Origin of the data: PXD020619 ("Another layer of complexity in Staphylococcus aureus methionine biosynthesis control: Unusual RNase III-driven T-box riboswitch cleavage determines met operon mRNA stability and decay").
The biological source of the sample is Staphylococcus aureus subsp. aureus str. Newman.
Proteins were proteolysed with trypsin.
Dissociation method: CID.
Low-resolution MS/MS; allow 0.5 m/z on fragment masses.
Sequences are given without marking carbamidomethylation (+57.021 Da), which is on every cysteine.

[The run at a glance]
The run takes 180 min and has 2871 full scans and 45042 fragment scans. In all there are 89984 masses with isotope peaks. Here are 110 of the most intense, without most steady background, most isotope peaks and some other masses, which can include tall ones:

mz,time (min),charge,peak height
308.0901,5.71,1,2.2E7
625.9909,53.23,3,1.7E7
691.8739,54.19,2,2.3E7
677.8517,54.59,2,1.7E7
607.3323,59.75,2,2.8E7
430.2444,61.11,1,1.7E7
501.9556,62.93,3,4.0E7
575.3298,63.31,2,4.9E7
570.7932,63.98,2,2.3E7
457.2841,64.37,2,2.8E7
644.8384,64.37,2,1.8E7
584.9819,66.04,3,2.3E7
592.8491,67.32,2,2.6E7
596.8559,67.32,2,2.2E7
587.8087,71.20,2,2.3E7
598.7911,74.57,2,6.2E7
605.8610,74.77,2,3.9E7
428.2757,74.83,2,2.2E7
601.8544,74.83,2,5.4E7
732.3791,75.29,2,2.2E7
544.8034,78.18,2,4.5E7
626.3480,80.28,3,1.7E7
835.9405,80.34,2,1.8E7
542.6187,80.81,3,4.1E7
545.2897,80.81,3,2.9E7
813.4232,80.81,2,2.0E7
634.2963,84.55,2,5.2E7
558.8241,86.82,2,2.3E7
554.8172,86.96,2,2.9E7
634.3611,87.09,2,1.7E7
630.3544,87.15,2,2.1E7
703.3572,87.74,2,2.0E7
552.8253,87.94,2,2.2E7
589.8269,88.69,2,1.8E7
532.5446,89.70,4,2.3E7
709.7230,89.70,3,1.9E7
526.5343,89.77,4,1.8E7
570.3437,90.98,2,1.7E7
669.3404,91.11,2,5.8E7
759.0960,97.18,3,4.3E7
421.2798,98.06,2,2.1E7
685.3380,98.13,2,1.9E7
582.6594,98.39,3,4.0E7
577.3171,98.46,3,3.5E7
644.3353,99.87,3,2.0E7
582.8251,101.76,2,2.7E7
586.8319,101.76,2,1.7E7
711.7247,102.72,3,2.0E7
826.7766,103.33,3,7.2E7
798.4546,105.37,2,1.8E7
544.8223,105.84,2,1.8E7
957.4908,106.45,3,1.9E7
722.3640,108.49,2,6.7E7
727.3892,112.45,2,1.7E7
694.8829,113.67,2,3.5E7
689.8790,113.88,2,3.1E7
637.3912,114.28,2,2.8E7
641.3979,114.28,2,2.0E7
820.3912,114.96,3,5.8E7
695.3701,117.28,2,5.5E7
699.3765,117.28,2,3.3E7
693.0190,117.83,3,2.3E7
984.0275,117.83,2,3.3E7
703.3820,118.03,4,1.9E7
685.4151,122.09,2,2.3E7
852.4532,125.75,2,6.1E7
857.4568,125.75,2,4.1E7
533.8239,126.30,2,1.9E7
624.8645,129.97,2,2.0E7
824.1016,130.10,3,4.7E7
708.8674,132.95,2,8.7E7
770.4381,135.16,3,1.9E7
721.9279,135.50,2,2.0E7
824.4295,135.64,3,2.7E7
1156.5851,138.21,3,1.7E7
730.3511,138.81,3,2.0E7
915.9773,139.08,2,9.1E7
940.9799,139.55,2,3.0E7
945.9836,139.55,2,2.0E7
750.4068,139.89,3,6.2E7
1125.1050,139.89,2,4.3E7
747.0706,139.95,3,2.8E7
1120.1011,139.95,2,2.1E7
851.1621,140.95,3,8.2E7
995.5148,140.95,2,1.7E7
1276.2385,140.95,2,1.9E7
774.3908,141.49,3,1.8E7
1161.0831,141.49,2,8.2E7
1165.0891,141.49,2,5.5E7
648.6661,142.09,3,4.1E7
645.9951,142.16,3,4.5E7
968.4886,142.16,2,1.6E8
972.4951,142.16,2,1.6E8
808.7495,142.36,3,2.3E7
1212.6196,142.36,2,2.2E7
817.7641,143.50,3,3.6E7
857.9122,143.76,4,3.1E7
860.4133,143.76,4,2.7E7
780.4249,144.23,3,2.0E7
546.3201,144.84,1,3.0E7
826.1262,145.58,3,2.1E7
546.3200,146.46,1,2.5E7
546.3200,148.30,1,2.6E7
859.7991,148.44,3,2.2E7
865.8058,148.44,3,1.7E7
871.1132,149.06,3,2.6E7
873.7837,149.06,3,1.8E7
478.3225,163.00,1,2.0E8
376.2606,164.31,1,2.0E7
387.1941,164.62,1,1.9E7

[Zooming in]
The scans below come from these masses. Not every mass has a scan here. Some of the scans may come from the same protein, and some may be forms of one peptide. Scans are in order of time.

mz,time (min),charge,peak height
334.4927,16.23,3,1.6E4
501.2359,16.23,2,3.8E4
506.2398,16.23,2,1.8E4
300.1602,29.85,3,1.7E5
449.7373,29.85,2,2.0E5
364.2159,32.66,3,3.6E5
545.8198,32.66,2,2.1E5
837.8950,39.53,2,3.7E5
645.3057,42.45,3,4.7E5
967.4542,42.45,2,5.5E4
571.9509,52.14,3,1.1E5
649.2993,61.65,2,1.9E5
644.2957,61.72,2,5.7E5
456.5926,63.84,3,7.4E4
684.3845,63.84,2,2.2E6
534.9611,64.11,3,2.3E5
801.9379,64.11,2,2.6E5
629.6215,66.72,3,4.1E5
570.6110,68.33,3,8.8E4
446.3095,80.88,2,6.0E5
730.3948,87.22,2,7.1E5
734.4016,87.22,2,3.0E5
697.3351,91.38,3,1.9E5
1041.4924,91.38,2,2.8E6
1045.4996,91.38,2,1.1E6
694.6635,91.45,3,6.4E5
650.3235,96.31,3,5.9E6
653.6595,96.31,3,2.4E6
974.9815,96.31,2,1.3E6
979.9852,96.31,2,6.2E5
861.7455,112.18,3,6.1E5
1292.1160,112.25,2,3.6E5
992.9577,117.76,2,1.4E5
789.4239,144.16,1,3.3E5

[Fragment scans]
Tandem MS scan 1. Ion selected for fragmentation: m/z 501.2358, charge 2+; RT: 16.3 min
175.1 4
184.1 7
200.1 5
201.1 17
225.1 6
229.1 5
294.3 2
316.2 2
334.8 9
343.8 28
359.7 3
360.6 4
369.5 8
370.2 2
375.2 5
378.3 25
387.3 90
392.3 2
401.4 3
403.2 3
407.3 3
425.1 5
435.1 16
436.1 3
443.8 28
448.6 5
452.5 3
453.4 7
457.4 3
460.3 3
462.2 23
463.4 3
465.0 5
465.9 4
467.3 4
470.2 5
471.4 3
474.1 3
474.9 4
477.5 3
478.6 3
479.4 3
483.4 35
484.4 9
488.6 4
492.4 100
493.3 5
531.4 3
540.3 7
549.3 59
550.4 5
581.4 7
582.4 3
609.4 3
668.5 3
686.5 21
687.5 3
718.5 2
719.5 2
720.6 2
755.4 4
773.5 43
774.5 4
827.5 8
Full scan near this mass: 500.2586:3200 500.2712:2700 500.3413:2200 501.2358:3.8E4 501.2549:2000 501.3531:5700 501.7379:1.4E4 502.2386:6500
Best candidate: DISHSSAER
Certainty: 0.99
From: Adenylosuccinate lyase (purB, Q99SX9)
Peak annotations: 175.1 = y1+, 201.1 = a2+, 229.1 = b2+, 316.2 = b3+, 334.8 = y6-H2O++, 343.8 = y6++, 375.2 = y3+, 378.3 = y7-H2O++, 387.3 = y7++, 435.1 = y8-H2O++ or b4-H2O+, 443.8 = y8++, 453.4 = b4+, 462.2 = y4+, 463.4 = y4+ isotope, 492.4 = precursor-H2O++, 531.4 = y5-H2O+, 540.3 = b5+, 549.3 = y5+, 550.4 = y5+ isotope, 609.4 = b6-H2O+, 686.5 = y6+, 687.5 = y6+ isotope, 755.4 = y7-H2O+, 773.5 = y7+, 774.5 = y7+ isotope, 827.5 = b8+

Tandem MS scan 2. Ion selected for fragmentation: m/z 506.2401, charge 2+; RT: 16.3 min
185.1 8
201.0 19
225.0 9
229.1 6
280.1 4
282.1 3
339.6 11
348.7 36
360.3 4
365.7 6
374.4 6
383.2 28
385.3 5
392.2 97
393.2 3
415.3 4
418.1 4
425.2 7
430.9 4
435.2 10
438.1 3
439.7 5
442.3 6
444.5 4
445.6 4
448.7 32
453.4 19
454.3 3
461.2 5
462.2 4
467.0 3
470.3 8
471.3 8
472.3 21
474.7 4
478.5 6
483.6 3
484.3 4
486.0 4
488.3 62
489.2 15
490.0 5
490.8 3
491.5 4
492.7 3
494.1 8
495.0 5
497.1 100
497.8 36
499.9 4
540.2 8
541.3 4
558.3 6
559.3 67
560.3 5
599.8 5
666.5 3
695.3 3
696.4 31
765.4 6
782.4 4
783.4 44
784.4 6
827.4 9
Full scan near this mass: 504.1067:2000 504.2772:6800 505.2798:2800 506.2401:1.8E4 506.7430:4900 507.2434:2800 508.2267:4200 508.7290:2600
Compared with scan 1, this peptide measures about 10.01 Da heavier. Recurring here: scan 1's b2+, b4+, b5+ and b8+. Moved by the same mass: that scan's y1+ to 185.1, y3+ to 385.3, y4+ to 472.3, y5+ to 559.3, y6+ to 696.4.
Best candidate: DISHSSAER[+10.0083]
Certainty: 0.99
From: Adenylosuccinate lyase (purB, Q99SX9)
Peak annotations: 185.1 = y1+, 201.0 = a2+, 229.1 = b2+, 348.7 = y6++, 383.2 = y7-H2O++, 385.3 = y3+, 392.2 = y7++, 435.2 = b4-H2O+, 448.7 = y8++, 453.4 = b4+, 472.3 = y4+, 497.1 = precursor-H2O++, 540.2 = b5+, 559.3 = y5+, 560.3 = y5+ isotope, 696.4 = y6+, 765.4 = y7-H2O+, 783.4 = y7+, 784.4 = y7+ isotope, 827.4 = b8+

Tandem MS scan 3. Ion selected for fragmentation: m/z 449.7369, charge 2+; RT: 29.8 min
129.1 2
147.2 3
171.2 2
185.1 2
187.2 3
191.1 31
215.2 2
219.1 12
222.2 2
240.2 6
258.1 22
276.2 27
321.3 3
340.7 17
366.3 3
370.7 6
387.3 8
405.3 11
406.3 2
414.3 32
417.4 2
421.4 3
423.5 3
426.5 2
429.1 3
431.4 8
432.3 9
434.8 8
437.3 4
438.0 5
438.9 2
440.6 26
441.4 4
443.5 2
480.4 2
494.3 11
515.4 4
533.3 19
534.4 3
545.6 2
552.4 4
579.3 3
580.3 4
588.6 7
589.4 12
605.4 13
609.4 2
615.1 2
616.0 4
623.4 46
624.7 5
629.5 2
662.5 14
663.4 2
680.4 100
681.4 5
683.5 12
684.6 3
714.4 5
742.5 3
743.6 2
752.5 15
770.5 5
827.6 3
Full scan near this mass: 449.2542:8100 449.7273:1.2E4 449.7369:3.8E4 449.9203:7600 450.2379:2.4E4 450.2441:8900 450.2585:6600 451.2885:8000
Best candidate: AFFKEEK
Certainty: 0.99
From: Uncharacterized protein (NWMN_1645, A0A0H3K8U0)
Peak annotations: 147.2 = y1+, 191.1 = a2+, 219.1 = b2+, 258.1 = y2-H2O+ or y4-H2O++, 276.2 = y2+, 340.7 = y5++, 366.3 = b3+, 387.3 = y3-H2O+, 405.3 = y3+, 406.3 = y3+ isotope, 414.3 = y6++, 440.6 = precursor-H2O++, 494.3 = b4+, 515.4 = y4-H2O+, 533.3 = y4+, 534.4 = y4+ isotope, 605.4 = b5-H2O+, 623.4 = b5+, 680.4 = y5+, 681.4 = y5+ isotope, 752.5 = b6+, 827.6 = y6+

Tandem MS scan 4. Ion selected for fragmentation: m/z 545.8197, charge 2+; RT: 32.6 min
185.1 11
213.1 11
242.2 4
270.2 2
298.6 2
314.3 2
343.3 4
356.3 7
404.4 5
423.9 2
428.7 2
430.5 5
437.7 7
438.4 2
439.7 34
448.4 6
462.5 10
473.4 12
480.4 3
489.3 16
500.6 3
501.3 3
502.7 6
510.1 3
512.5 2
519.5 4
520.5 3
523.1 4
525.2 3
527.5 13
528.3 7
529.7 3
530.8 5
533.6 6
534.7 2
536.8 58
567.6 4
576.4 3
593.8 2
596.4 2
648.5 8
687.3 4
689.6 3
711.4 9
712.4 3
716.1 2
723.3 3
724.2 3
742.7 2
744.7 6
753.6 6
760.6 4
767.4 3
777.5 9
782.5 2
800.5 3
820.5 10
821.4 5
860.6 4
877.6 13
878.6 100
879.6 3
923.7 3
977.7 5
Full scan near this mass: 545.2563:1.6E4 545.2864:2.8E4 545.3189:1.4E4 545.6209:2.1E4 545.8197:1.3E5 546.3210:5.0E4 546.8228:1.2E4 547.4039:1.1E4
Best candidate: IVTEEDLK[+8.0142]K[+8.0142]
Certainty: 0.99
From: Uncharacterized protein (NWMN_1645, A0A0H3K8U0)
Peak annotations: 185.1 = a2+, 213.1 = b2+, 314.3 = b3+, 404.4 = y3+, 439.7 = y7++, 489.3 = y8++, 536.8 = precursor-H2O++, 648.5 = y5+, 687.3 = b6+, 777.5 = y6+, 782.5 = b7-H2O+, 800.5 = b7+, 860.6 = y7-H2O+, 878.6 = y7+, 879.6 = y7+ isotope

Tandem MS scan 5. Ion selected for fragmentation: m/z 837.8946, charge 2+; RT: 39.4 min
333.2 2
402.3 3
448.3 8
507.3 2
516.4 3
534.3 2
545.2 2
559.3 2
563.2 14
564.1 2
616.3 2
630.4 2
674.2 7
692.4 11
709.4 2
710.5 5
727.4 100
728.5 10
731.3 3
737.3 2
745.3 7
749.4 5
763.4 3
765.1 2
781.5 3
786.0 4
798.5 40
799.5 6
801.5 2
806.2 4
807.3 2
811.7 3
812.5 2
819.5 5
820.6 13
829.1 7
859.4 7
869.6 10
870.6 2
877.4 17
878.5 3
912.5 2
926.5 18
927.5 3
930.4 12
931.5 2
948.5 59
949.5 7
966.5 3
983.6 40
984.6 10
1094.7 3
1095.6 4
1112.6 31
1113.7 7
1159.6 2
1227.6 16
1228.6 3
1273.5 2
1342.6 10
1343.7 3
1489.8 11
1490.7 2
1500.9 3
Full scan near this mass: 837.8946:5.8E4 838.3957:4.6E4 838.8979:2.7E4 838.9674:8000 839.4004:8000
Best candidate: GKFDDEGGAAPNNNLR
Certainty: 0.99
From: Uncharacterized protein (NWMN_1645, A0A0H3K8U0)
Peak annotations: 333.2 = b3+, 402.3 = y3+, 448.3 = b4+, 516.4 = y4+, 563.2 = b5+, 564.1 = b5+ isotope, 630.4 = y5+, 674.2 = b6-H2O+, 692.4 = b6+, 709.4 = y6-H2O+, 710.5 = y6-NH3+, 727.4 = y6+, 728.5 = y6+ isotope, 731.3 = b7-H2O+, 749.4 = b7+, 781.5 = y7-NH3+, 798.5 = y7+, 799.5 = y7+ isotope, 829.1 = precursor-H2O++, 859.4 = b9-H2O+, 869.6 = y8+, 870.6 = y8+ isotope, 877.4 = b9+, 878.5 = b9+ isotope, 926.5 = y9+, 927.5 = y9+ isotope, 930.4 = b10-H2O+, 948.5 = b10+, 949.5 = b10+ isotope, 966.5 = y10-NH3+, 983.6 = y10+, 984.6 = y10+ isotope, 1094.7 = y11-H2O+, 1095.6 = y11-NH3+, 1112.6 = y11+, 1113.7 = y11+ isotope, 1159.6 = b12+, 1227.6 = y12+, 1228.6 = y12+ isotope, 1273.5 = b13+, 1342.6 = y13+, 1343.7 = y13+ isotope, 1489.8 = y14+, 1490.7 = y14+ isotope, 1500.9 = b15+

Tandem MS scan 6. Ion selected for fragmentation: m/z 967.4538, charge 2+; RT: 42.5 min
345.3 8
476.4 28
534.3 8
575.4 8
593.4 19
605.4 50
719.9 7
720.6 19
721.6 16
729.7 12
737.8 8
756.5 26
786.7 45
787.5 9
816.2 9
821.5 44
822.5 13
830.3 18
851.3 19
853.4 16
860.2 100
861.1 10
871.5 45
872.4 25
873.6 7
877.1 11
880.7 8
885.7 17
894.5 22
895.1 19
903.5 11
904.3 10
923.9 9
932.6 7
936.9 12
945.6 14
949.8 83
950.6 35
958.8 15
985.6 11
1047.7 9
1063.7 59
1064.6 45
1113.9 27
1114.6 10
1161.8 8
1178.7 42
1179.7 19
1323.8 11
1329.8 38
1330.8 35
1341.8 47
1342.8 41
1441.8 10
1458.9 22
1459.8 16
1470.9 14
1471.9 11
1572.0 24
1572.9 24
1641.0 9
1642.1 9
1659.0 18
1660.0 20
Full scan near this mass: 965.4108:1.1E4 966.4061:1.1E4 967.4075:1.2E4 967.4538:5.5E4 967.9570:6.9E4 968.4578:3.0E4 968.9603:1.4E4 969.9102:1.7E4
Best candidate: SKFTEYDNKTDESIEK
Certainty: 0.99
From: Uncharacterized protein (NWMN_1645, A0A0H3K8U0)
Peak annotations: 345.3 = b3-H2O+, 476.4 = y4+, 575.4 = b5-H2O+, 593.4 = b5+, 605.4 = y5+, 720.6 = y6+, 756.5 = b6+, 786.7 = y13++, 821.5 = y7+, 822.5 = y7+ isotope, 830.3 = b14++, 851.3 = y14-H2O++, 853.4 = b7-H2O+, 860.2 = y14++, 871.5 = b7+, 872.4 = b7+ isotope, 932.6 = y8-NH3+, 949.8 = y8+, 950.6 = y8+ isotope, 958.8 = precursor-H2O++, 985.6 = b8+, 1063.7 = y9+, 1064.6 = y9+ isotope, 1113.9 = b9+, 1161.8 = y10-NH3+, 1178.7 = y10+, 1179.7 = y10+ isotope, 1323.8 = y11-H2O+, 1329.8 = b11+, 1330.8 = b11+ isotope, 1341.8 = y11+, 1342.8 = y11+ isotope, 1441.8 = b12-NH3+, 1458.9 = b12+, 1459.8 = b12+ isotope, 1470.9 = y12+, 1471.9 = y12+ isotope, 1572.0 = y13+, 1572.9 = y13+ isotope, 1641.0 = b14-H2O+, 1642.1 = b14-H2O+ isotope, 1659.0 = b14+, 1660.0 = b14+ isotope

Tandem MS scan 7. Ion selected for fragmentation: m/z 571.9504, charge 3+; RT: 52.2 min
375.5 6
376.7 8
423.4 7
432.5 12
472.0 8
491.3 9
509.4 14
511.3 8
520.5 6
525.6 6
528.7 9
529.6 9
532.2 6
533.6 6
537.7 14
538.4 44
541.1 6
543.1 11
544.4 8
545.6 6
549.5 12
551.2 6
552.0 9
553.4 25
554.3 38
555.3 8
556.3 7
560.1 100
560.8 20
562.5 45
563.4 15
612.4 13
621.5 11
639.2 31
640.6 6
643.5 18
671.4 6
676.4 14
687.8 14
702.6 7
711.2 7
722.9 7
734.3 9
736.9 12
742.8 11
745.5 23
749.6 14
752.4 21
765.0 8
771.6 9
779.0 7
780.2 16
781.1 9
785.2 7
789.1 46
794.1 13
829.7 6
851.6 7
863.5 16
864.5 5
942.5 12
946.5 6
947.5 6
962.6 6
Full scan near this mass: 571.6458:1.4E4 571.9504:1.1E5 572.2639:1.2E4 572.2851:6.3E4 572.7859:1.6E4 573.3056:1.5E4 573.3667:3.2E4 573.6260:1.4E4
Best candidate: HSDIADLVNHTNGQGK[+8.0142]
Certainty: 0.99
From: Probable cytosol aminopeptidase (ampA, A0A0H3K700)
Peak annotations: 432.5 = y8++, 511.3 = y5+, 538.4 = y10++, 552.0 = b10++, 612.4 = y6+, 639.2 = b6+, 687.8 = b13++ or y13++, 734.3 = b7-H2O+, 745.5 = y14++, 749.6 = y7+, 752.4 = b7+, 771.6 = b15-H2O++, 789.1 = y15++, 851.6 = b8+, 863.5 = y8+, 864.5 = y8+ isotope, 962.6 = y9+

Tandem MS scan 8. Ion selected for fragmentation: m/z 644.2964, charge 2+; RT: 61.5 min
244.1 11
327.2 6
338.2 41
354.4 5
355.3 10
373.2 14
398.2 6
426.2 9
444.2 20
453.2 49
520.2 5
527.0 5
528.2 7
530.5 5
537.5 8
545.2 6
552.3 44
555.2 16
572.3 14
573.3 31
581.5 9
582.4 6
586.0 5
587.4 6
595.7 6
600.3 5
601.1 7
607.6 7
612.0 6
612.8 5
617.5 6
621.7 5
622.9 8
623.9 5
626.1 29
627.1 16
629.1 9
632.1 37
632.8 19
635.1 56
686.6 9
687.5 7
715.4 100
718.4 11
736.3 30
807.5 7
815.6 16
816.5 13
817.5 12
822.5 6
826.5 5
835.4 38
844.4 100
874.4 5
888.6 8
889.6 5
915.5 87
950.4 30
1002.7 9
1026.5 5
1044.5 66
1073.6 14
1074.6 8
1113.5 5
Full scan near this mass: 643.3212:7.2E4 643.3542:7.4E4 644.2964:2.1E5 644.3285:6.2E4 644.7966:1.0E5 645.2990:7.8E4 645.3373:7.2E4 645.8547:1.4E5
Best candidate: SGVEAEYVDYR
Certainty: 0.99
From: Phosphoribosylformylglycinamidine synthase subunit PurQ (purQ, P65904)
Peak annotations: 244.1 = b3+, 338.2 = y2+, 355.3 = b4-H2O+, 373.2 = b4+, 426.2 = b5-H2O+, 444.2 = b5+, 453.2 = y3+, 552.3 = y4+, 555.2 = b6-H2O+, 572.3 = y9++, 573.3 = b6+, 635.1 = precursor-H2O++, 715.4 = y5+, 736.3 = b7+, 807.5 = a8+, 826.5 = y6-H2O+, 835.4 = b8+, 844.4 = y6+, 915.5 = y7+, 950.4 = b9+, 1026.5 = y8-H2O+, 1044.5 = y8+, 1113.5 = b10+

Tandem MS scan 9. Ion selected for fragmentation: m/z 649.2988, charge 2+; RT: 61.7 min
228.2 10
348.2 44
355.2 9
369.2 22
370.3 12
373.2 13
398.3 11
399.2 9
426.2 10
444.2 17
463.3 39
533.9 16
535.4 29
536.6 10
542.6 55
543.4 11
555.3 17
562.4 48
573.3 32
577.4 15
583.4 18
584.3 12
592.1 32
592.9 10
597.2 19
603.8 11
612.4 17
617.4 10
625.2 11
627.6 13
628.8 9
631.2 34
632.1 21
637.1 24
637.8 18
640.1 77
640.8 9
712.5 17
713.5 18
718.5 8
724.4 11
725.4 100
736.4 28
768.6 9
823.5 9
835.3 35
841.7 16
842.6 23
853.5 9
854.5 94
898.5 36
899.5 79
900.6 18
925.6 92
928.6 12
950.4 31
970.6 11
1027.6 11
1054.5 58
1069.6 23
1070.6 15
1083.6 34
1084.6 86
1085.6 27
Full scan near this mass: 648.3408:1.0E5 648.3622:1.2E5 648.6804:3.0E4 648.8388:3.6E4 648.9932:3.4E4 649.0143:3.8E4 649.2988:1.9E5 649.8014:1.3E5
Compared with scan 8, this peptide measures about 10.00 Da heavier. Shared peaks include scan 8's b4+, b5+, b6+, b7+, b8+ and b9+. Moved by the same mass: that scan's y2+ to 348.2, y3+ to 463.3, y4+ to 562.4, y5+ to 725.4, y6+ to 854.5.
Best candidate: SGVEAEYVDYR[+10.0083]
Certainty: 0.99
From: Phosphoribosylformylglycinamidine synthase subunit PurQ (purQ, P65904)
Peak annotations: 348.2 = y2+, 355.2 = b4-H2O+, 373.2 = b4+, 426.2 = b5-H2O+, 444.2 = b5+, 463.3 = y3+, 555.3 = b6-H2O+, 562.4 = y4+, 573.3 = b6+, 577.4 = y9++, 640.1 = precursor-H2O++, 725.4 = y5+, 736.4 = b7+, 835.3 = b8+, 854.5 = y6+, 925.6 = y7+, 950.4 = b9+, 1054.5 = y8+

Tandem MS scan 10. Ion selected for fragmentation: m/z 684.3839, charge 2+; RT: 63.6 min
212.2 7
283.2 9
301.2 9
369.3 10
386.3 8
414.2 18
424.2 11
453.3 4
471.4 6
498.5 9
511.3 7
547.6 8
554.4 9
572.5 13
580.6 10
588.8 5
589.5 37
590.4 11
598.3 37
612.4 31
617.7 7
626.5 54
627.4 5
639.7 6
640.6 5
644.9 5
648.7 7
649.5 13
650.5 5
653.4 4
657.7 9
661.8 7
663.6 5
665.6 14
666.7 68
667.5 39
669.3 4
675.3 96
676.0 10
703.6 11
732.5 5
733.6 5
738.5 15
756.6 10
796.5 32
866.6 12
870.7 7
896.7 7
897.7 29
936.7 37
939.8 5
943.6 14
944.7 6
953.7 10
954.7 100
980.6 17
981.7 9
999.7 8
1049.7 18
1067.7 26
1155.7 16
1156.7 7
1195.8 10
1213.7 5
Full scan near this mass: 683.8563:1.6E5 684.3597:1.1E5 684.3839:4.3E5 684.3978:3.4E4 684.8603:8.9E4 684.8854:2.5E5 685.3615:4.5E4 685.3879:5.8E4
Best candidate: ATQLGTIANETIK[+8.0142]
Certainty: 0.99
From: Uncharacterized protein (NWMN_1645, A0A0H3K8U0)
Peak annotations: 283.2 = b3-H2O+, 301.2 = b3+, 369.3 = y3+, 386.3 = a4+, 414.2 = b4+, 453.3 = b5-H2O+, 471.4 = b5+, 498.5 = y4+, 554.4 = b6-H2O+, 572.5 = b6+, 598.3 = y11++, 612.4 = y5+, 665.6 = y6-H2O+, 675.3 = precursor-H2O++, 738.5 = b8-H2O+, 756.6 = b8+, 796.5 = y7+, 870.7 = b9+, 897.7 = y8+, 954.7 = y9+, 999.7 = b10+, 1049.7 = y10-H2O+, 1067.7 = y10+, 1195.8 = y11+ or b12-H2O+, 1213.7 = b12+

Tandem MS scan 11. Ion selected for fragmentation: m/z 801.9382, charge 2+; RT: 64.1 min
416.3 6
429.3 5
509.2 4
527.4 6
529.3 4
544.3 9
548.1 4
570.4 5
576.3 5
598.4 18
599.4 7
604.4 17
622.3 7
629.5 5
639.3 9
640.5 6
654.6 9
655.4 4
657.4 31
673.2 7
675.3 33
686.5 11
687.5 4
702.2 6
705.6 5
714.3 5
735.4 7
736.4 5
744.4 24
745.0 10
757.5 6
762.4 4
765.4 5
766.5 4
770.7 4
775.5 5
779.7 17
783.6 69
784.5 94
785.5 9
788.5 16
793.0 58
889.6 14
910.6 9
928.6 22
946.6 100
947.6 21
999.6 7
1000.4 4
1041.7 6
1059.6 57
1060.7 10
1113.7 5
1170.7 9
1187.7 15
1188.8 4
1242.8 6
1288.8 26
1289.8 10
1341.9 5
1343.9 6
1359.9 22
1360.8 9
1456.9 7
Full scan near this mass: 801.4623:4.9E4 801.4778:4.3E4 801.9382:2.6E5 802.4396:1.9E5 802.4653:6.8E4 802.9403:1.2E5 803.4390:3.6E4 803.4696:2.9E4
Best candidate: DKATQLGTIANETIK
Certainty: 0.99
From: Uncharacterized protein (NWMN_1645, A0A0H3K8U0)
Peak annotations: 416.3 = b4+, 527.4 = b5-NH3+, 544.3 = b5+, 604.4 = y5+, 629.5 = a6+, 639.3 = b6-H2O+, 657.4 = b6+, 675.3 = y6+, 714.3 = b7+, 744.4 = y14++, 788.5 = y7+, 793.0 = precursor-H2O++, 889.6 = y8+, 910.6 = b9-H2O+, 928.6 = b9+, 946.6 = y9+, 947.6 = y9+ isotope, 999.6 = b10+, 1041.7 = y10-H2O+, 1059.6 = y10+, 1060.7 = y10+ isotope, 1113.7 = b11+, 1170.7 = y11-NH3+, 1187.7 = y11+, 1188.8 = y11+ isotope, 1242.8 = b12+, 1288.8 = y12+, 1289.8 = y12+ isotope, 1341.9 = y13-H2O+, 1343.9 = b13+, 1359.9 = y13+, 1360.8 = y13+ isotope, 1456.9 = b14+

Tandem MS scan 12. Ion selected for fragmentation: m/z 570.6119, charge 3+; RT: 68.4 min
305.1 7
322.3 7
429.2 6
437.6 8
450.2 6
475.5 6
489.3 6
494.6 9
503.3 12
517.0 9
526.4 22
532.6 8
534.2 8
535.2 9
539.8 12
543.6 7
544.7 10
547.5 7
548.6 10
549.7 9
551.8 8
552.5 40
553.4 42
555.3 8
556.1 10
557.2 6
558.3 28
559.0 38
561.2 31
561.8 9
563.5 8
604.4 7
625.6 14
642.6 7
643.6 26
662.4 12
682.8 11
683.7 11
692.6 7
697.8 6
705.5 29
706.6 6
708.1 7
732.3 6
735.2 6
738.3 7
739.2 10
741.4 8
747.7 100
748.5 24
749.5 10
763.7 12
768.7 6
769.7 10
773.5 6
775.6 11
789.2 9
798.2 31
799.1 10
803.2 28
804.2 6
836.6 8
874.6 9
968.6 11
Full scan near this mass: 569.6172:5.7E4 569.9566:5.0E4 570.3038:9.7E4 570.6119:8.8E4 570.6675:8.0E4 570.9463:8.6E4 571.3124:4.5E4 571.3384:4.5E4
Best candidate: LTVFEDNMRN[+0.9840]NIDK
Certainty: 0.60
Also possible: LTVFEDN[+0.9840]MRNNIDK (0.20); LTVFEDNMRNN[+0.9840]IDK (0.15)
From: Adenylosuccinate lyase (purB, Q99SX9)
Peak annotations, taking the likeliest candidate: 489.3 = y4+, 503.3 = y8++, 544.7 = b9-H2O++, 553.4 = b9++, 561.2 = y9++, 604.4 = y5+, 625.6 = y10++, 705.5 = b6+, 706.6 = b6+ isotope

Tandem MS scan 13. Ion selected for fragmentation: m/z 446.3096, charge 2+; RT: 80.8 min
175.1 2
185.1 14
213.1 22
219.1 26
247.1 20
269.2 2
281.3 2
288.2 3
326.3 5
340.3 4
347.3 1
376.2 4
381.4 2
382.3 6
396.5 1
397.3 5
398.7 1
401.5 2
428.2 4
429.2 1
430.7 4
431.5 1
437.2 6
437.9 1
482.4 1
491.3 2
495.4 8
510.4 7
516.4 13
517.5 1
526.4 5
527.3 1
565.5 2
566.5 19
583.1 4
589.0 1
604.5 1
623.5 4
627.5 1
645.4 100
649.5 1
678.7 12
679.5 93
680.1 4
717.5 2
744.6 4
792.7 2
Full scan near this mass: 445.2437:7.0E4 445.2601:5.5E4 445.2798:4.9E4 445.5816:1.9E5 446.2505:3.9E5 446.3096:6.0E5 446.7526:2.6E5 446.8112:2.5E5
Best candidate: VLLALINK[+8.0142]
Certainty: 0.99
From: Adenylosuccinate lyase (purB, Q99SX9)
Peak annotations: 185.1 = a2+, 213.1 = b2+, 269.2 = y2+, 326.3 = b3+, 340.3 = y6++, 382.3 = y3+, 397.3 = b4+, 495.4 = y4+, 510.4 = b5+, 566.5 = y5+, 623.5 = b6+, 679.5 = y6+, 792.7 = y7+

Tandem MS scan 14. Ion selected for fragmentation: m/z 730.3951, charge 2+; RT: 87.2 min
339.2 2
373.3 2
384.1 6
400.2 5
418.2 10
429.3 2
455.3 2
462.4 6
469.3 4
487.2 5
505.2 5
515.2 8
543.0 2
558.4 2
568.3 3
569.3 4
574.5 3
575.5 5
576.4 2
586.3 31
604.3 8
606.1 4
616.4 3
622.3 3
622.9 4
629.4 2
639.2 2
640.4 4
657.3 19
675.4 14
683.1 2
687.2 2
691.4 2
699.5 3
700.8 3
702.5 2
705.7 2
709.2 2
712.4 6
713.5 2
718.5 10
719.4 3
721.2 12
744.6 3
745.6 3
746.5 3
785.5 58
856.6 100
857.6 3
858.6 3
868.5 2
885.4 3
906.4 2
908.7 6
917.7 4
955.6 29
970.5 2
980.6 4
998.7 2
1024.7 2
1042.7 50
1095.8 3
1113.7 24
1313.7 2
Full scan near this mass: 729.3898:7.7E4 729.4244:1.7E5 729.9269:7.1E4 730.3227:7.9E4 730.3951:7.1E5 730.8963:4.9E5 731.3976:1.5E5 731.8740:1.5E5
Best candidate: SGAMASVAPIISEVK
Certainty: 0.99
From: Phosphoribosylformylglycinamidine synthase subunit PurQ (purQ, P65904)
Peak annotations: 400.2 = b5-H2O+, 418.2 = b5+, 462.4 = y4+, 487.2 = b6-H2O+, 505.2 = b6+, 558.4 = y5-NH3+, 575.5 = y5+, 586.3 = b7-H2O+, 604.3 = b7+, 622.9 = y12++, 657.3 = b8-H2O+, 675.4 = b8+, 721.2 = precursor-H2O++, 785.5 = y7+, 856.6 = y8+, 857.6 = y8+ isotope, 885.4 = b10+, 955.6 = y9+, 980.6 = b11-H2O+, 998.7 = b11+, 1024.7 = y10-H2O+, 1042.7 = y10+, 1095.8 = y11-H2O+, 1113.7 = y11+, 1313.7 = b14+

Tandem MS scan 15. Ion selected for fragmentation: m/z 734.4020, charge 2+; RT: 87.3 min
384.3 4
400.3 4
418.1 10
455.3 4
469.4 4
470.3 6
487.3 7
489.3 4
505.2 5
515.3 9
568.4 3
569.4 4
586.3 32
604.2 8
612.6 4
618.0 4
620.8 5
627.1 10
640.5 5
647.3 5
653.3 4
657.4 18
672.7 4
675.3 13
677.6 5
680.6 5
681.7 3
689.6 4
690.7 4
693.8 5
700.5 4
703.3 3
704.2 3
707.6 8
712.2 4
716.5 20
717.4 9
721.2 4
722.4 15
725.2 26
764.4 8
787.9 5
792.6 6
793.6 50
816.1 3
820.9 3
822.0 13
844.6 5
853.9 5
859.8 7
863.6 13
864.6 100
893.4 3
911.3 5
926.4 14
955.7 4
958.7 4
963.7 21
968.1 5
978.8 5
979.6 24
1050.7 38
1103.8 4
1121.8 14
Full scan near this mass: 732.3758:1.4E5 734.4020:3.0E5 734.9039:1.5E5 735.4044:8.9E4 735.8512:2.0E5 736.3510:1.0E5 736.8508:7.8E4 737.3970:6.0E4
Relative to scan 14, the neutral mass is about 8.01 Da heavier. Shared peaks include that scan's b5+, b6+, b7+ and b8+. Moved by the same mass: scan 14's y4+ to 470.3, y7+ to 793.6, y8+ to 864.6, y9+ to 963.7, y10+ to 1050.7.
Best candidate: SGAMASVAPIISEVK[+8.0142]
Certainty: 0.99
From: Phosphoribosylformylglycinamidine synthase subunit PurQ (purQ, P65904)
Peak annotations: 400.3 = b5-H2O+, 418.1 = b5+, 470.3 = y4+, 487.3 = b6-H2O+, 505.2 = b6+, 586.3 = b7-H2O+, 604.2 = b7+, 627.1 = y12++, 657.4 = b8-H2O+, 675.3 = b8+, 793.6 = y7+, 864.6 = y8+, 963.7 = y9+, 1050.7 = y10+, 1103.8 = y11-H2O+, 1121.8 = y11+

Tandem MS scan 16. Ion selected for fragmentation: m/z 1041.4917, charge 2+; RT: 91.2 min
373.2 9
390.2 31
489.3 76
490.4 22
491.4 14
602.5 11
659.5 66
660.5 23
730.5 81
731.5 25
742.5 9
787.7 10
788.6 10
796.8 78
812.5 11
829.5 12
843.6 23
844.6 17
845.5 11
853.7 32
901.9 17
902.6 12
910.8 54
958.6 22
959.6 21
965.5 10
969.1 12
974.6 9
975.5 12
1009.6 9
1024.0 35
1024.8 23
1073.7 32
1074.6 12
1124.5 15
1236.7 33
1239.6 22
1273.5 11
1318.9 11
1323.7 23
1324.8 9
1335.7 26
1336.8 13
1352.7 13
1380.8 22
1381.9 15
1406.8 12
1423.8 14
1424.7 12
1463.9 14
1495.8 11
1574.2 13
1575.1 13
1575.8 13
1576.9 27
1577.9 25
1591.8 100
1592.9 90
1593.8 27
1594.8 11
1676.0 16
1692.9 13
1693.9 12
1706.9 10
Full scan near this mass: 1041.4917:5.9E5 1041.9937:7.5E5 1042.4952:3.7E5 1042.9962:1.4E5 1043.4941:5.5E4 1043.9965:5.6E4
Best candidate: YVNNPNGSYDDIAGIVNEK
Certainty: 0.99
From: Phosphoribosylformylglycinamidine synthase subunit PurQ (purQ, P65904)
Peak annotations: 373.2 = y3-NH3+, 390.2 = y3+, 489.3 = y4+, 490.4 = y4+ isotope, 602.5 = y5+, 659.5 = y6+, 660.5 = y6+ isotope, 730.5 = y7+, 742.5 = b7-NH3+, 796.8 = y15++, 829.5 = b8-NH3+, 843.6 = y8+, 853.7 = y16++, 910.8 = y17++, 958.6 = y9+, 1009.6 = b9+, 1073.7 = y10+, 1074.6 = y10+ isotope, 1124.5 = b10+, 1236.7 = y11+, 1239.6 = b11+, 1323.7 = y12+, 1324.8 = y12+ isotope, 1335.7 = b12-NH3+, 1336.8 = b12-NH3+ isotope, 1352.7 = b12+, 1380.8 = y13+, 1381.9 = y13+ isotope, 1406.8 = b13-NH3+, 1423.8 = b13+, 1424.7 = b13+ isotope, 1575.8 = b15-H2O+, 1591.8 = y15+, 1592.9 = y15+ isotope, 1593.8 = b15+, 1594.8 = b15+ isotope, 1676.0 = b16-NH3+, 1692.9 = b16+, 1693.9 = b16+ isotope

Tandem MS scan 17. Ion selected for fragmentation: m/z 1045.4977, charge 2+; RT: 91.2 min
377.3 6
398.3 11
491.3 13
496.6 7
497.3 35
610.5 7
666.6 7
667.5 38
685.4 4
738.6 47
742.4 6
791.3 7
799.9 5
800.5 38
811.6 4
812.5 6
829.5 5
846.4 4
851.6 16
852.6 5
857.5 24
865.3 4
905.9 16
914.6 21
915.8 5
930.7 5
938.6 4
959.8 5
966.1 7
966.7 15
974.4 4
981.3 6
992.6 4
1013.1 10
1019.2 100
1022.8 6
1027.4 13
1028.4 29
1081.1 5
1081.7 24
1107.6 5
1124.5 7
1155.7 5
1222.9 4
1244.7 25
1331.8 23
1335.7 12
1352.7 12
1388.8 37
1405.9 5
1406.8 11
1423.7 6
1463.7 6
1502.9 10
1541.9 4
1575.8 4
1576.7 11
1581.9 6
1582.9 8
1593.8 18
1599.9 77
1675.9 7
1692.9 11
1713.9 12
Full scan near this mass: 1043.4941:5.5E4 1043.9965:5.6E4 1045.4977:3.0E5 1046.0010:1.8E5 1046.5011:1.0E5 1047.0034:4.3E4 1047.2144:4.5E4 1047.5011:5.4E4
Compared with scan 16, this peptide measures about 8.01 Da heavier. The peaks in common include scan 16's b10+, b12+, b13+, b15+ and b16+. Shifted by that mass: that scan's y3+ to 398.3, y4+ to 497.3, y5+ to 610.5, y6+ to 667.5, y7+ to 738.6.
Best candidate: YVNNPNGSYDDIAGIVNEK[+8.0142]
Certainty: 0.99
From: Phosphoribosylformylglycinamidine synthase subunit PurQ (purQ, P65904)
Peak annotations: 377.3 = b3+, 398.3 = y3+, 491.3 = b4+, 497.3 = y4+, 610.5 = y5+, 666.6 = y12++, 667.5 = y6+, 685.4 = b6-NH3+, 738.6 = y7+, 742.4 = b7-NH3+, 800.5 = y15++, 829.5 = b8-NH3+, 846.4 = b8+, 851.6 = y8+, 852.6 = y8+ isotope, 857.5 = y16++, 914.6 = y17++, 966.7 = y9+, 992.6 = b9-NH3+, 1081.7 = y10+, 1107.6 = b10-NH3+, 1124.5 = b10+, 1244.7 = y11+, 1331.8 = y12+, 1335.7 = b12-NH3+, 1352.7 = b12+, 1388.8 = y13+, 1406.8 = b13-NH3+, 1423.7 = b13+, 1463.7 = b14-NH3+, 1502.9 = y14+, 1575.8 = b15-H2O+, 1581.9 = y15-H2O+, 1582.9 = y15-NH3+, 1593.8 = b15+, 1599.9 = y15+, 1675.9 = b16-NH3+, 1692.9 = b16+, 1713.9 = y16+

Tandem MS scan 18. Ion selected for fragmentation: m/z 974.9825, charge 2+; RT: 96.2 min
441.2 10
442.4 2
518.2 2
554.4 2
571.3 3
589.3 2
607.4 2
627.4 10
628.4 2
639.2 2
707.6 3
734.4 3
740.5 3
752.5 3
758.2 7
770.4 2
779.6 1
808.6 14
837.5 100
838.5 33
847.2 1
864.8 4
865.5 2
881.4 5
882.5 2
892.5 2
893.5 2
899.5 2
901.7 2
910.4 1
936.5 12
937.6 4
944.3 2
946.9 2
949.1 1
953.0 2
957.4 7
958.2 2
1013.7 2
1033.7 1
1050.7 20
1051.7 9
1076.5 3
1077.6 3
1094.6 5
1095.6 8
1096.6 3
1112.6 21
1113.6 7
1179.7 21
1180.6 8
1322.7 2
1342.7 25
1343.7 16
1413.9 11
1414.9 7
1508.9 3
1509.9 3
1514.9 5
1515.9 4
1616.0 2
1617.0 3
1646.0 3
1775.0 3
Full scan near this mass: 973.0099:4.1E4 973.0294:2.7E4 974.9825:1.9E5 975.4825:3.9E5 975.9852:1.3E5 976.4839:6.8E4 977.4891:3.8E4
Best candidate: GYITTAYENVPLWHER
Certainty: 0.99
From: Adenylosuccinate lyase (purB, Q99SX9)
Peak annotations: 441.2 = y3+, 442.4 = y3+ isotope, 518.2 = b5-H2O+, 589.3 = b6-H2O+, 607.4 = b6+, 627.4 = y4+, 628.4 = y4+ isotope, 707.6 = y11++, 740.5 = y5+, 752.5 = b7-H2O+, 758.2 = y12++, 770.4 = b7+, 808.6 = y13++, 837.5 = y6+, 838.5 = y6+ isotope, 881.4 = b8-H2O+, 882.5 = b8-H2O+ isotope, 899.5 = b8+, 936.5 = y7+, 937.6 = y7+ isotope, 1013.7 = b9+, 1050.7 = y8+, 1051.7 = y8+ isotope, 1094.6 = b10-H2O+, 1095.6 = b10-NH3+, 1096.6 = b10-NH3+ isotope, 1112.6 = b10+, 1113.6 = b10+ isotope, 1179.7 = y9+, 1180.6 = y9+ isotope, 1322.7 = b12+, 1342.7 = y10+, 1343.7 = y10+ isotope, 1413.9 = y11+, 1414.9 = y11+ isotope, 1508.9 = b13+, 1509.9 = b13+ isotope, 1514.9 = y12+, 1515.9 = y12+ isotope, 1616.0 = y13+, 1617.0 = y13+ isotope, 1646.0 = b14+, 1775.0 = b15+

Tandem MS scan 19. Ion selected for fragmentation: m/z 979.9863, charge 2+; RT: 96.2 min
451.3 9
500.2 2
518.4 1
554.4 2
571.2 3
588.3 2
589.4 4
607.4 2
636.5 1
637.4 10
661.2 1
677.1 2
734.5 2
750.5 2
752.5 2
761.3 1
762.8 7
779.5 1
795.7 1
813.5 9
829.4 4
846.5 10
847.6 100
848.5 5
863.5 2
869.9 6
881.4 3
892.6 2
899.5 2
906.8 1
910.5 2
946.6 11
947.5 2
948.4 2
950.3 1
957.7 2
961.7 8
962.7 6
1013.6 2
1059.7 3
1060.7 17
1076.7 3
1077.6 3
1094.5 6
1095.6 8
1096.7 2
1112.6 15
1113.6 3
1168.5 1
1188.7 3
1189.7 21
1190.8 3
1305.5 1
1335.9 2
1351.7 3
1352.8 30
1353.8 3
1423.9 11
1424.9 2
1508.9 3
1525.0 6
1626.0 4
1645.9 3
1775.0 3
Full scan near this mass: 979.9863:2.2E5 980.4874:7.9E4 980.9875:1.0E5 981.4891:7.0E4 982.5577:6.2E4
Compared with scan 18, this peptide measures about 10.01 Da heavier. Shared peaks include that scan's b6+, b8+, b10+, b13+, b14+ and b15+. Shifted by that mass: that scan's y3+ to 451.3, y4+ to 637.4, y5+ to 750.5, y6+ to 847.6, y7+ to 946.6.
Best candidate: GYITTAYENVPLWHER[+10.0083]
Certainty: 0.99
From: Adenylosuccinate lyase (purB, Q99SX9)
Peak annotations: 451.3 = y3+, 589.4 = b6-H2O+, 607.4 = b6+, 637.4 = y4+, 750.5 = y5+, 752.5 = b7-H2O+, 813.5 = y13++, 847.6 = y6+, 848.5 = y6+ isotope, 881.4 = b8-H2O+, 899.5 = b8+, 946.6 = y7+, 947.5 = y7+ isotope, 1060.7 = y8+, 1094.5 = b10-H2O+, 1095.6 = b10-NH3+, 1096.7 = b10-NH3+ isotope, 1112.6 = b10+, 1113.6 = b10+ isotope, 1189.7 = y9+, 1190.8 = y9+ isotope, 1352.8 = y10+, 1353.8 = y10+ isotope, 1423.9 = y11+, 1424.9 = y11+ isotope, 1508.9 = b13+, 1525.0 = y12+, 1626.0 = y13+, 1645.9 = b14+, 1775.0 = b15+

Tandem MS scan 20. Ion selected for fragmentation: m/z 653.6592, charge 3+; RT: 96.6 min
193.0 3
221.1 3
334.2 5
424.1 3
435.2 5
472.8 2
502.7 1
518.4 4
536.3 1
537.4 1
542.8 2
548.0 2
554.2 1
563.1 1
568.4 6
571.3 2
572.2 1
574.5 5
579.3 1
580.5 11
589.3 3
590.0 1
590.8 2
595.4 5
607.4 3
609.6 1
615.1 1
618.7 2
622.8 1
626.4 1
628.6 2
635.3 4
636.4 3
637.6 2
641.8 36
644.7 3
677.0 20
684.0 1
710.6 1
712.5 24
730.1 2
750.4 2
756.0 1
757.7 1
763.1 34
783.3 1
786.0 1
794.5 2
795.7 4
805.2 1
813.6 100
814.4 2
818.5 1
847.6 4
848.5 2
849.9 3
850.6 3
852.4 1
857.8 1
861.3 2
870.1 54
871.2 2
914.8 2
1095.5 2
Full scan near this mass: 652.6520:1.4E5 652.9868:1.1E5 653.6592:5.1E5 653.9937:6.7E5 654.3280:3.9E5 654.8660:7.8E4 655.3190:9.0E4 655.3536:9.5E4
Same neutral mass as scan 19, in a different charge state and at about the same time. Recurring here: that scan's b6+, y5+, y6+ and y13++.
Best candidate: GYITTAYENVPLWHER[+10.0083]
Certainty: 0.99
From: Adenylosuccinate lyase (purB, Q99SX9)
Peak annotations: 193.0 = a2+, 221.1 = b2+, 334.2 = b3+, 435.2 = b4+, 518.4 = b5-H2O+, 548.0 = b10-H2O++, 580.5 = y14+++, 589.3 = b6-H2O+, 595.4 = y9++, 607.4 = b6+, 677.0 = y10++, 712.5 = y11++, 750.4 = y5+, 763.1 = y12++, 813.6 = y13++, 847.6 = y6+, 848.5 = y6+ isotope, 870.1 = y14++

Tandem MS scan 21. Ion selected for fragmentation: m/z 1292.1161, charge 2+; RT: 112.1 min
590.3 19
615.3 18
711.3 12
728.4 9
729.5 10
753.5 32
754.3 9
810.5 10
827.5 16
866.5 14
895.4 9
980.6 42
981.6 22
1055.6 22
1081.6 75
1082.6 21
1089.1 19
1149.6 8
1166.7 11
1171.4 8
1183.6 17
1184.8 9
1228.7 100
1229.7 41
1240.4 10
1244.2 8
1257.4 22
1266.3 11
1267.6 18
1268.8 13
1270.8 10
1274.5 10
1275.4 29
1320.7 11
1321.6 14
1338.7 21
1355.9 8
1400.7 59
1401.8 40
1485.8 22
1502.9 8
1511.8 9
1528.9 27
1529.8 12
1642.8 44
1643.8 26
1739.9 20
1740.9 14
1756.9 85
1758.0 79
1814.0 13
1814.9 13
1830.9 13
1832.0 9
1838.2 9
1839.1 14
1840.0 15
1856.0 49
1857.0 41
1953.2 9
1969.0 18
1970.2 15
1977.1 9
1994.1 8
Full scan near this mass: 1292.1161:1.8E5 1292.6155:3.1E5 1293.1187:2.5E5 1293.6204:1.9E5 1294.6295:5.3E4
Best candidate: NEELEIVNNQTAFTNLYEQGEK
Certainty: 0.99
From: Phosphoribosylformylglycinamidine synthase subunit PurQ (purQ, P65904)
Peak annotations: 590.3 = y5+, 615.3 = b5+, 711.3 = b6-NH3+, 728.4 = b6+, 753.5 = y6+, 754.3 = y6+ isotope, 810.5 = b7-NH3+, 827.5 = b7+, 866.5 = y7+, 980.6 = y8+, 981.6 = y8+ isotope, 1055.6 = b9+, 1081.6 = y9+, 1082.6 = y9+ isotope, 1166.7 = b10-NH3+, 1183.6 = b10+, 1184.8 = b10+ isotope, 1228.7 = y10+, 1229.7 = y10+ isotope, 1267.6 = b11-NH3+, 1338.7 = b12-NH3+, 1355.9 = b12+, 1400.7 = y12+, 1401.8 = y12+ isotope, 1485.8 = b13-NH3+, 1502.9 = b13+, 1528.9 = y13+, 1529.8 = y13+ isotope, 1642.8 = y14+, 1643.8 = y14+ isotope, 1756.9 = y15+, 1758.0 = y15+ isotope, 1814.0 = b16-NH3+, 1814.9 = b16-NH3+ isotope, 1830.9 = b16+, 1832.0 = b16+ isotope, 1856.0 = y16+, 1857.0 = y16+ isotope, 1969.0 = y17+, 1970.2 = y17+ isotope, 1977.1 = b17-NH3+, 1994.1 = b17+

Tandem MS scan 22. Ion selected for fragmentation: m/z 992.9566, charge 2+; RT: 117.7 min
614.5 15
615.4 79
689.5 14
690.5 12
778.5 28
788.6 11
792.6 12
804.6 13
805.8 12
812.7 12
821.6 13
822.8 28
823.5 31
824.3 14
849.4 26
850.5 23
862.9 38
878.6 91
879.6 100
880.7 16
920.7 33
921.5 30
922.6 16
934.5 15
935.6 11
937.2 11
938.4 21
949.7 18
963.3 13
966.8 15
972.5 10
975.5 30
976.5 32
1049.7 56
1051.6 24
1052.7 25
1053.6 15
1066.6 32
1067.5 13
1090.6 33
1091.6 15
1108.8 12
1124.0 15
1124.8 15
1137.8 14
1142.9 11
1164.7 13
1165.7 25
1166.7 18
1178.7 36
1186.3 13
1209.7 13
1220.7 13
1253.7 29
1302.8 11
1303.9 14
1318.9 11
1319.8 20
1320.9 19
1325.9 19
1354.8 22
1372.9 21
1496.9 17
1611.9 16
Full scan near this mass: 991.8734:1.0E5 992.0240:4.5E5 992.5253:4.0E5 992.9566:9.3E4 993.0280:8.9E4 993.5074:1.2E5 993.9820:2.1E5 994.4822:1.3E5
Best candidate: YDQLSDVLMACGIQSER
Certainty: 0.90
From: Probable cytosol aminopeptidase (ampA, A0A0H3K700)
Peak annotations: 614.5 = y5-H2O+, 689.5 = y6+, 804.6 = b7-NH3+, 821.6 = b7+, 849.4 = y7+, 920.7 = y8+, 934.5 = b8+, 935.6 = b8+ isotope, 1051.6 = y9+, 1164.7 = y10+

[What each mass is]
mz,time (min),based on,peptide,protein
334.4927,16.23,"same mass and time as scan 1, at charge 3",DISHSSAER,purB
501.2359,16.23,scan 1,DISHSSAER,purB
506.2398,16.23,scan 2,DISHSSAER[+10.0083],purB
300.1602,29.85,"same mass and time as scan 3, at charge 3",AFFKEEK,Uncharacterized protein (A0A0H3K8U0)
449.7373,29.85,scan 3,AFFKEEK,Uncharacterized protein (A0A0H3K8U0)
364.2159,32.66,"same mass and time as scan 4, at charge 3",IVTEEDLK[+8.0142]K[+8.0142],Uncharacterized protein (A0A0H3K8U0)
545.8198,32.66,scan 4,IVTEEDLK[+8.0142]K[+8.0142],Uncharacterized protein (A0A0H3K8U0)
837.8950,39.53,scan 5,GKFDDEGGAAPNNNLR,Uncharacterized protein (A0A0H3K8U0)
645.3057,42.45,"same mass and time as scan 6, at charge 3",SKFTEYDNKTDESIEK,Uncharacterized protein (A0A0H3K8U0)
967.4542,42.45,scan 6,SKFTEYDNKTDESIEK,Uncharacterized protein (A0A0H3K8U0)
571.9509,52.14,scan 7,HSDIADLVNHTNGQGK[+8.0142],ampA
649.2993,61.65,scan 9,SGVEAEYVDYR[+10.0083],purQ
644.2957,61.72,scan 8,SGVEAEYVDYR,purQ
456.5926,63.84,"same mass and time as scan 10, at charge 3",ATQLGTIANETIK[+8.0142],Uncharacterized protein (A0A0H3K8U0)
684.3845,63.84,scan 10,ATQLGTIANETIK[+8.0142],Uncharacterized protein (A0A0H3K8U0)
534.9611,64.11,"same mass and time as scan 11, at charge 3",DKATQLGTIANETIK,Uncharacterized protein (A0A0H3K8U0)
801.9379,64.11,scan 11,DKATQLGTIANETIK,Uncharacterized protein (A0A0H3K8U0)
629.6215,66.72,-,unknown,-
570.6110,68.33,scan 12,LTVFEDNMRN[+0.9840]NIDK (site uncertain),purB
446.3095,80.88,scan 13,VLLALINK[+8.0142],purB
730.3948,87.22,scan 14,SGAMASVAPIISEVK,purQ
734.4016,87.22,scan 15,SGAMASVAPIISEVK[+8.0142],purQ
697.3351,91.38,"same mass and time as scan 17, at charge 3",YVNNPNGSYDDIAGIVNEK[+8.0142],purQ
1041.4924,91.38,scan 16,YVNNPNGSYDDIAGIVNEK,purQ
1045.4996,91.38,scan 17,YVNNPNGSYDDIAGIVNEK[+8.0142],purQ
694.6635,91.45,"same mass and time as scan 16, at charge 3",YVNNPNGSYDDIAGIVNEK,purQ
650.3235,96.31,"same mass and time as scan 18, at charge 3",GYITTAYENVPLWHER,purB
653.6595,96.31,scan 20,GYITTAYENVPLWHER[+10.0083],purB
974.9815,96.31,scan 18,GYITTAYENVPLWHER,purB
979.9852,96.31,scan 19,GYITTAYENVPLWHER[+10.0083],purB
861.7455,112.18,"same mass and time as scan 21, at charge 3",NEELEIVNNQTAFTNLYEQGEK,purQ
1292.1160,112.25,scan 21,NEELEIVNNQTAFTNLYEQGEK,purQ
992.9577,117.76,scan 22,YDQLSDVLMACGIQSER,ampA
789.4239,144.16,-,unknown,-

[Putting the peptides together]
- Scans 1, 2, 12, 13, 18, 19 and 20: 4 peptides of Adenylosuccinate lyase (purB, Q99SX9). These scans cover residues 286-310, 334-347 and 357-364 of its 431 residues.
- Scans 3, 4, 5, 6, 10 and 11: 6 peptides of Uncharacterized protein (NWMN_1645, A0A0H3K8U0). These scans cover residues 51-65 and 84-131 of its 140 residues.
- Scans 7 and 22: 2 peptides of Probable cytosol aminopeptidase (ampA, A0A0H3K700). These scans cover residues 117-133 and 422-437 of its 491 residues.
- Scans 8, 9, 14, 15, 16, 17 and 21: 4 peptides of Phosphoribosylformylglycinamidine synthase subunit PurQ (purQ, P65904). These scans cover residues 24-34, 58-72, 113-134 and 166-184 of its 223 residues.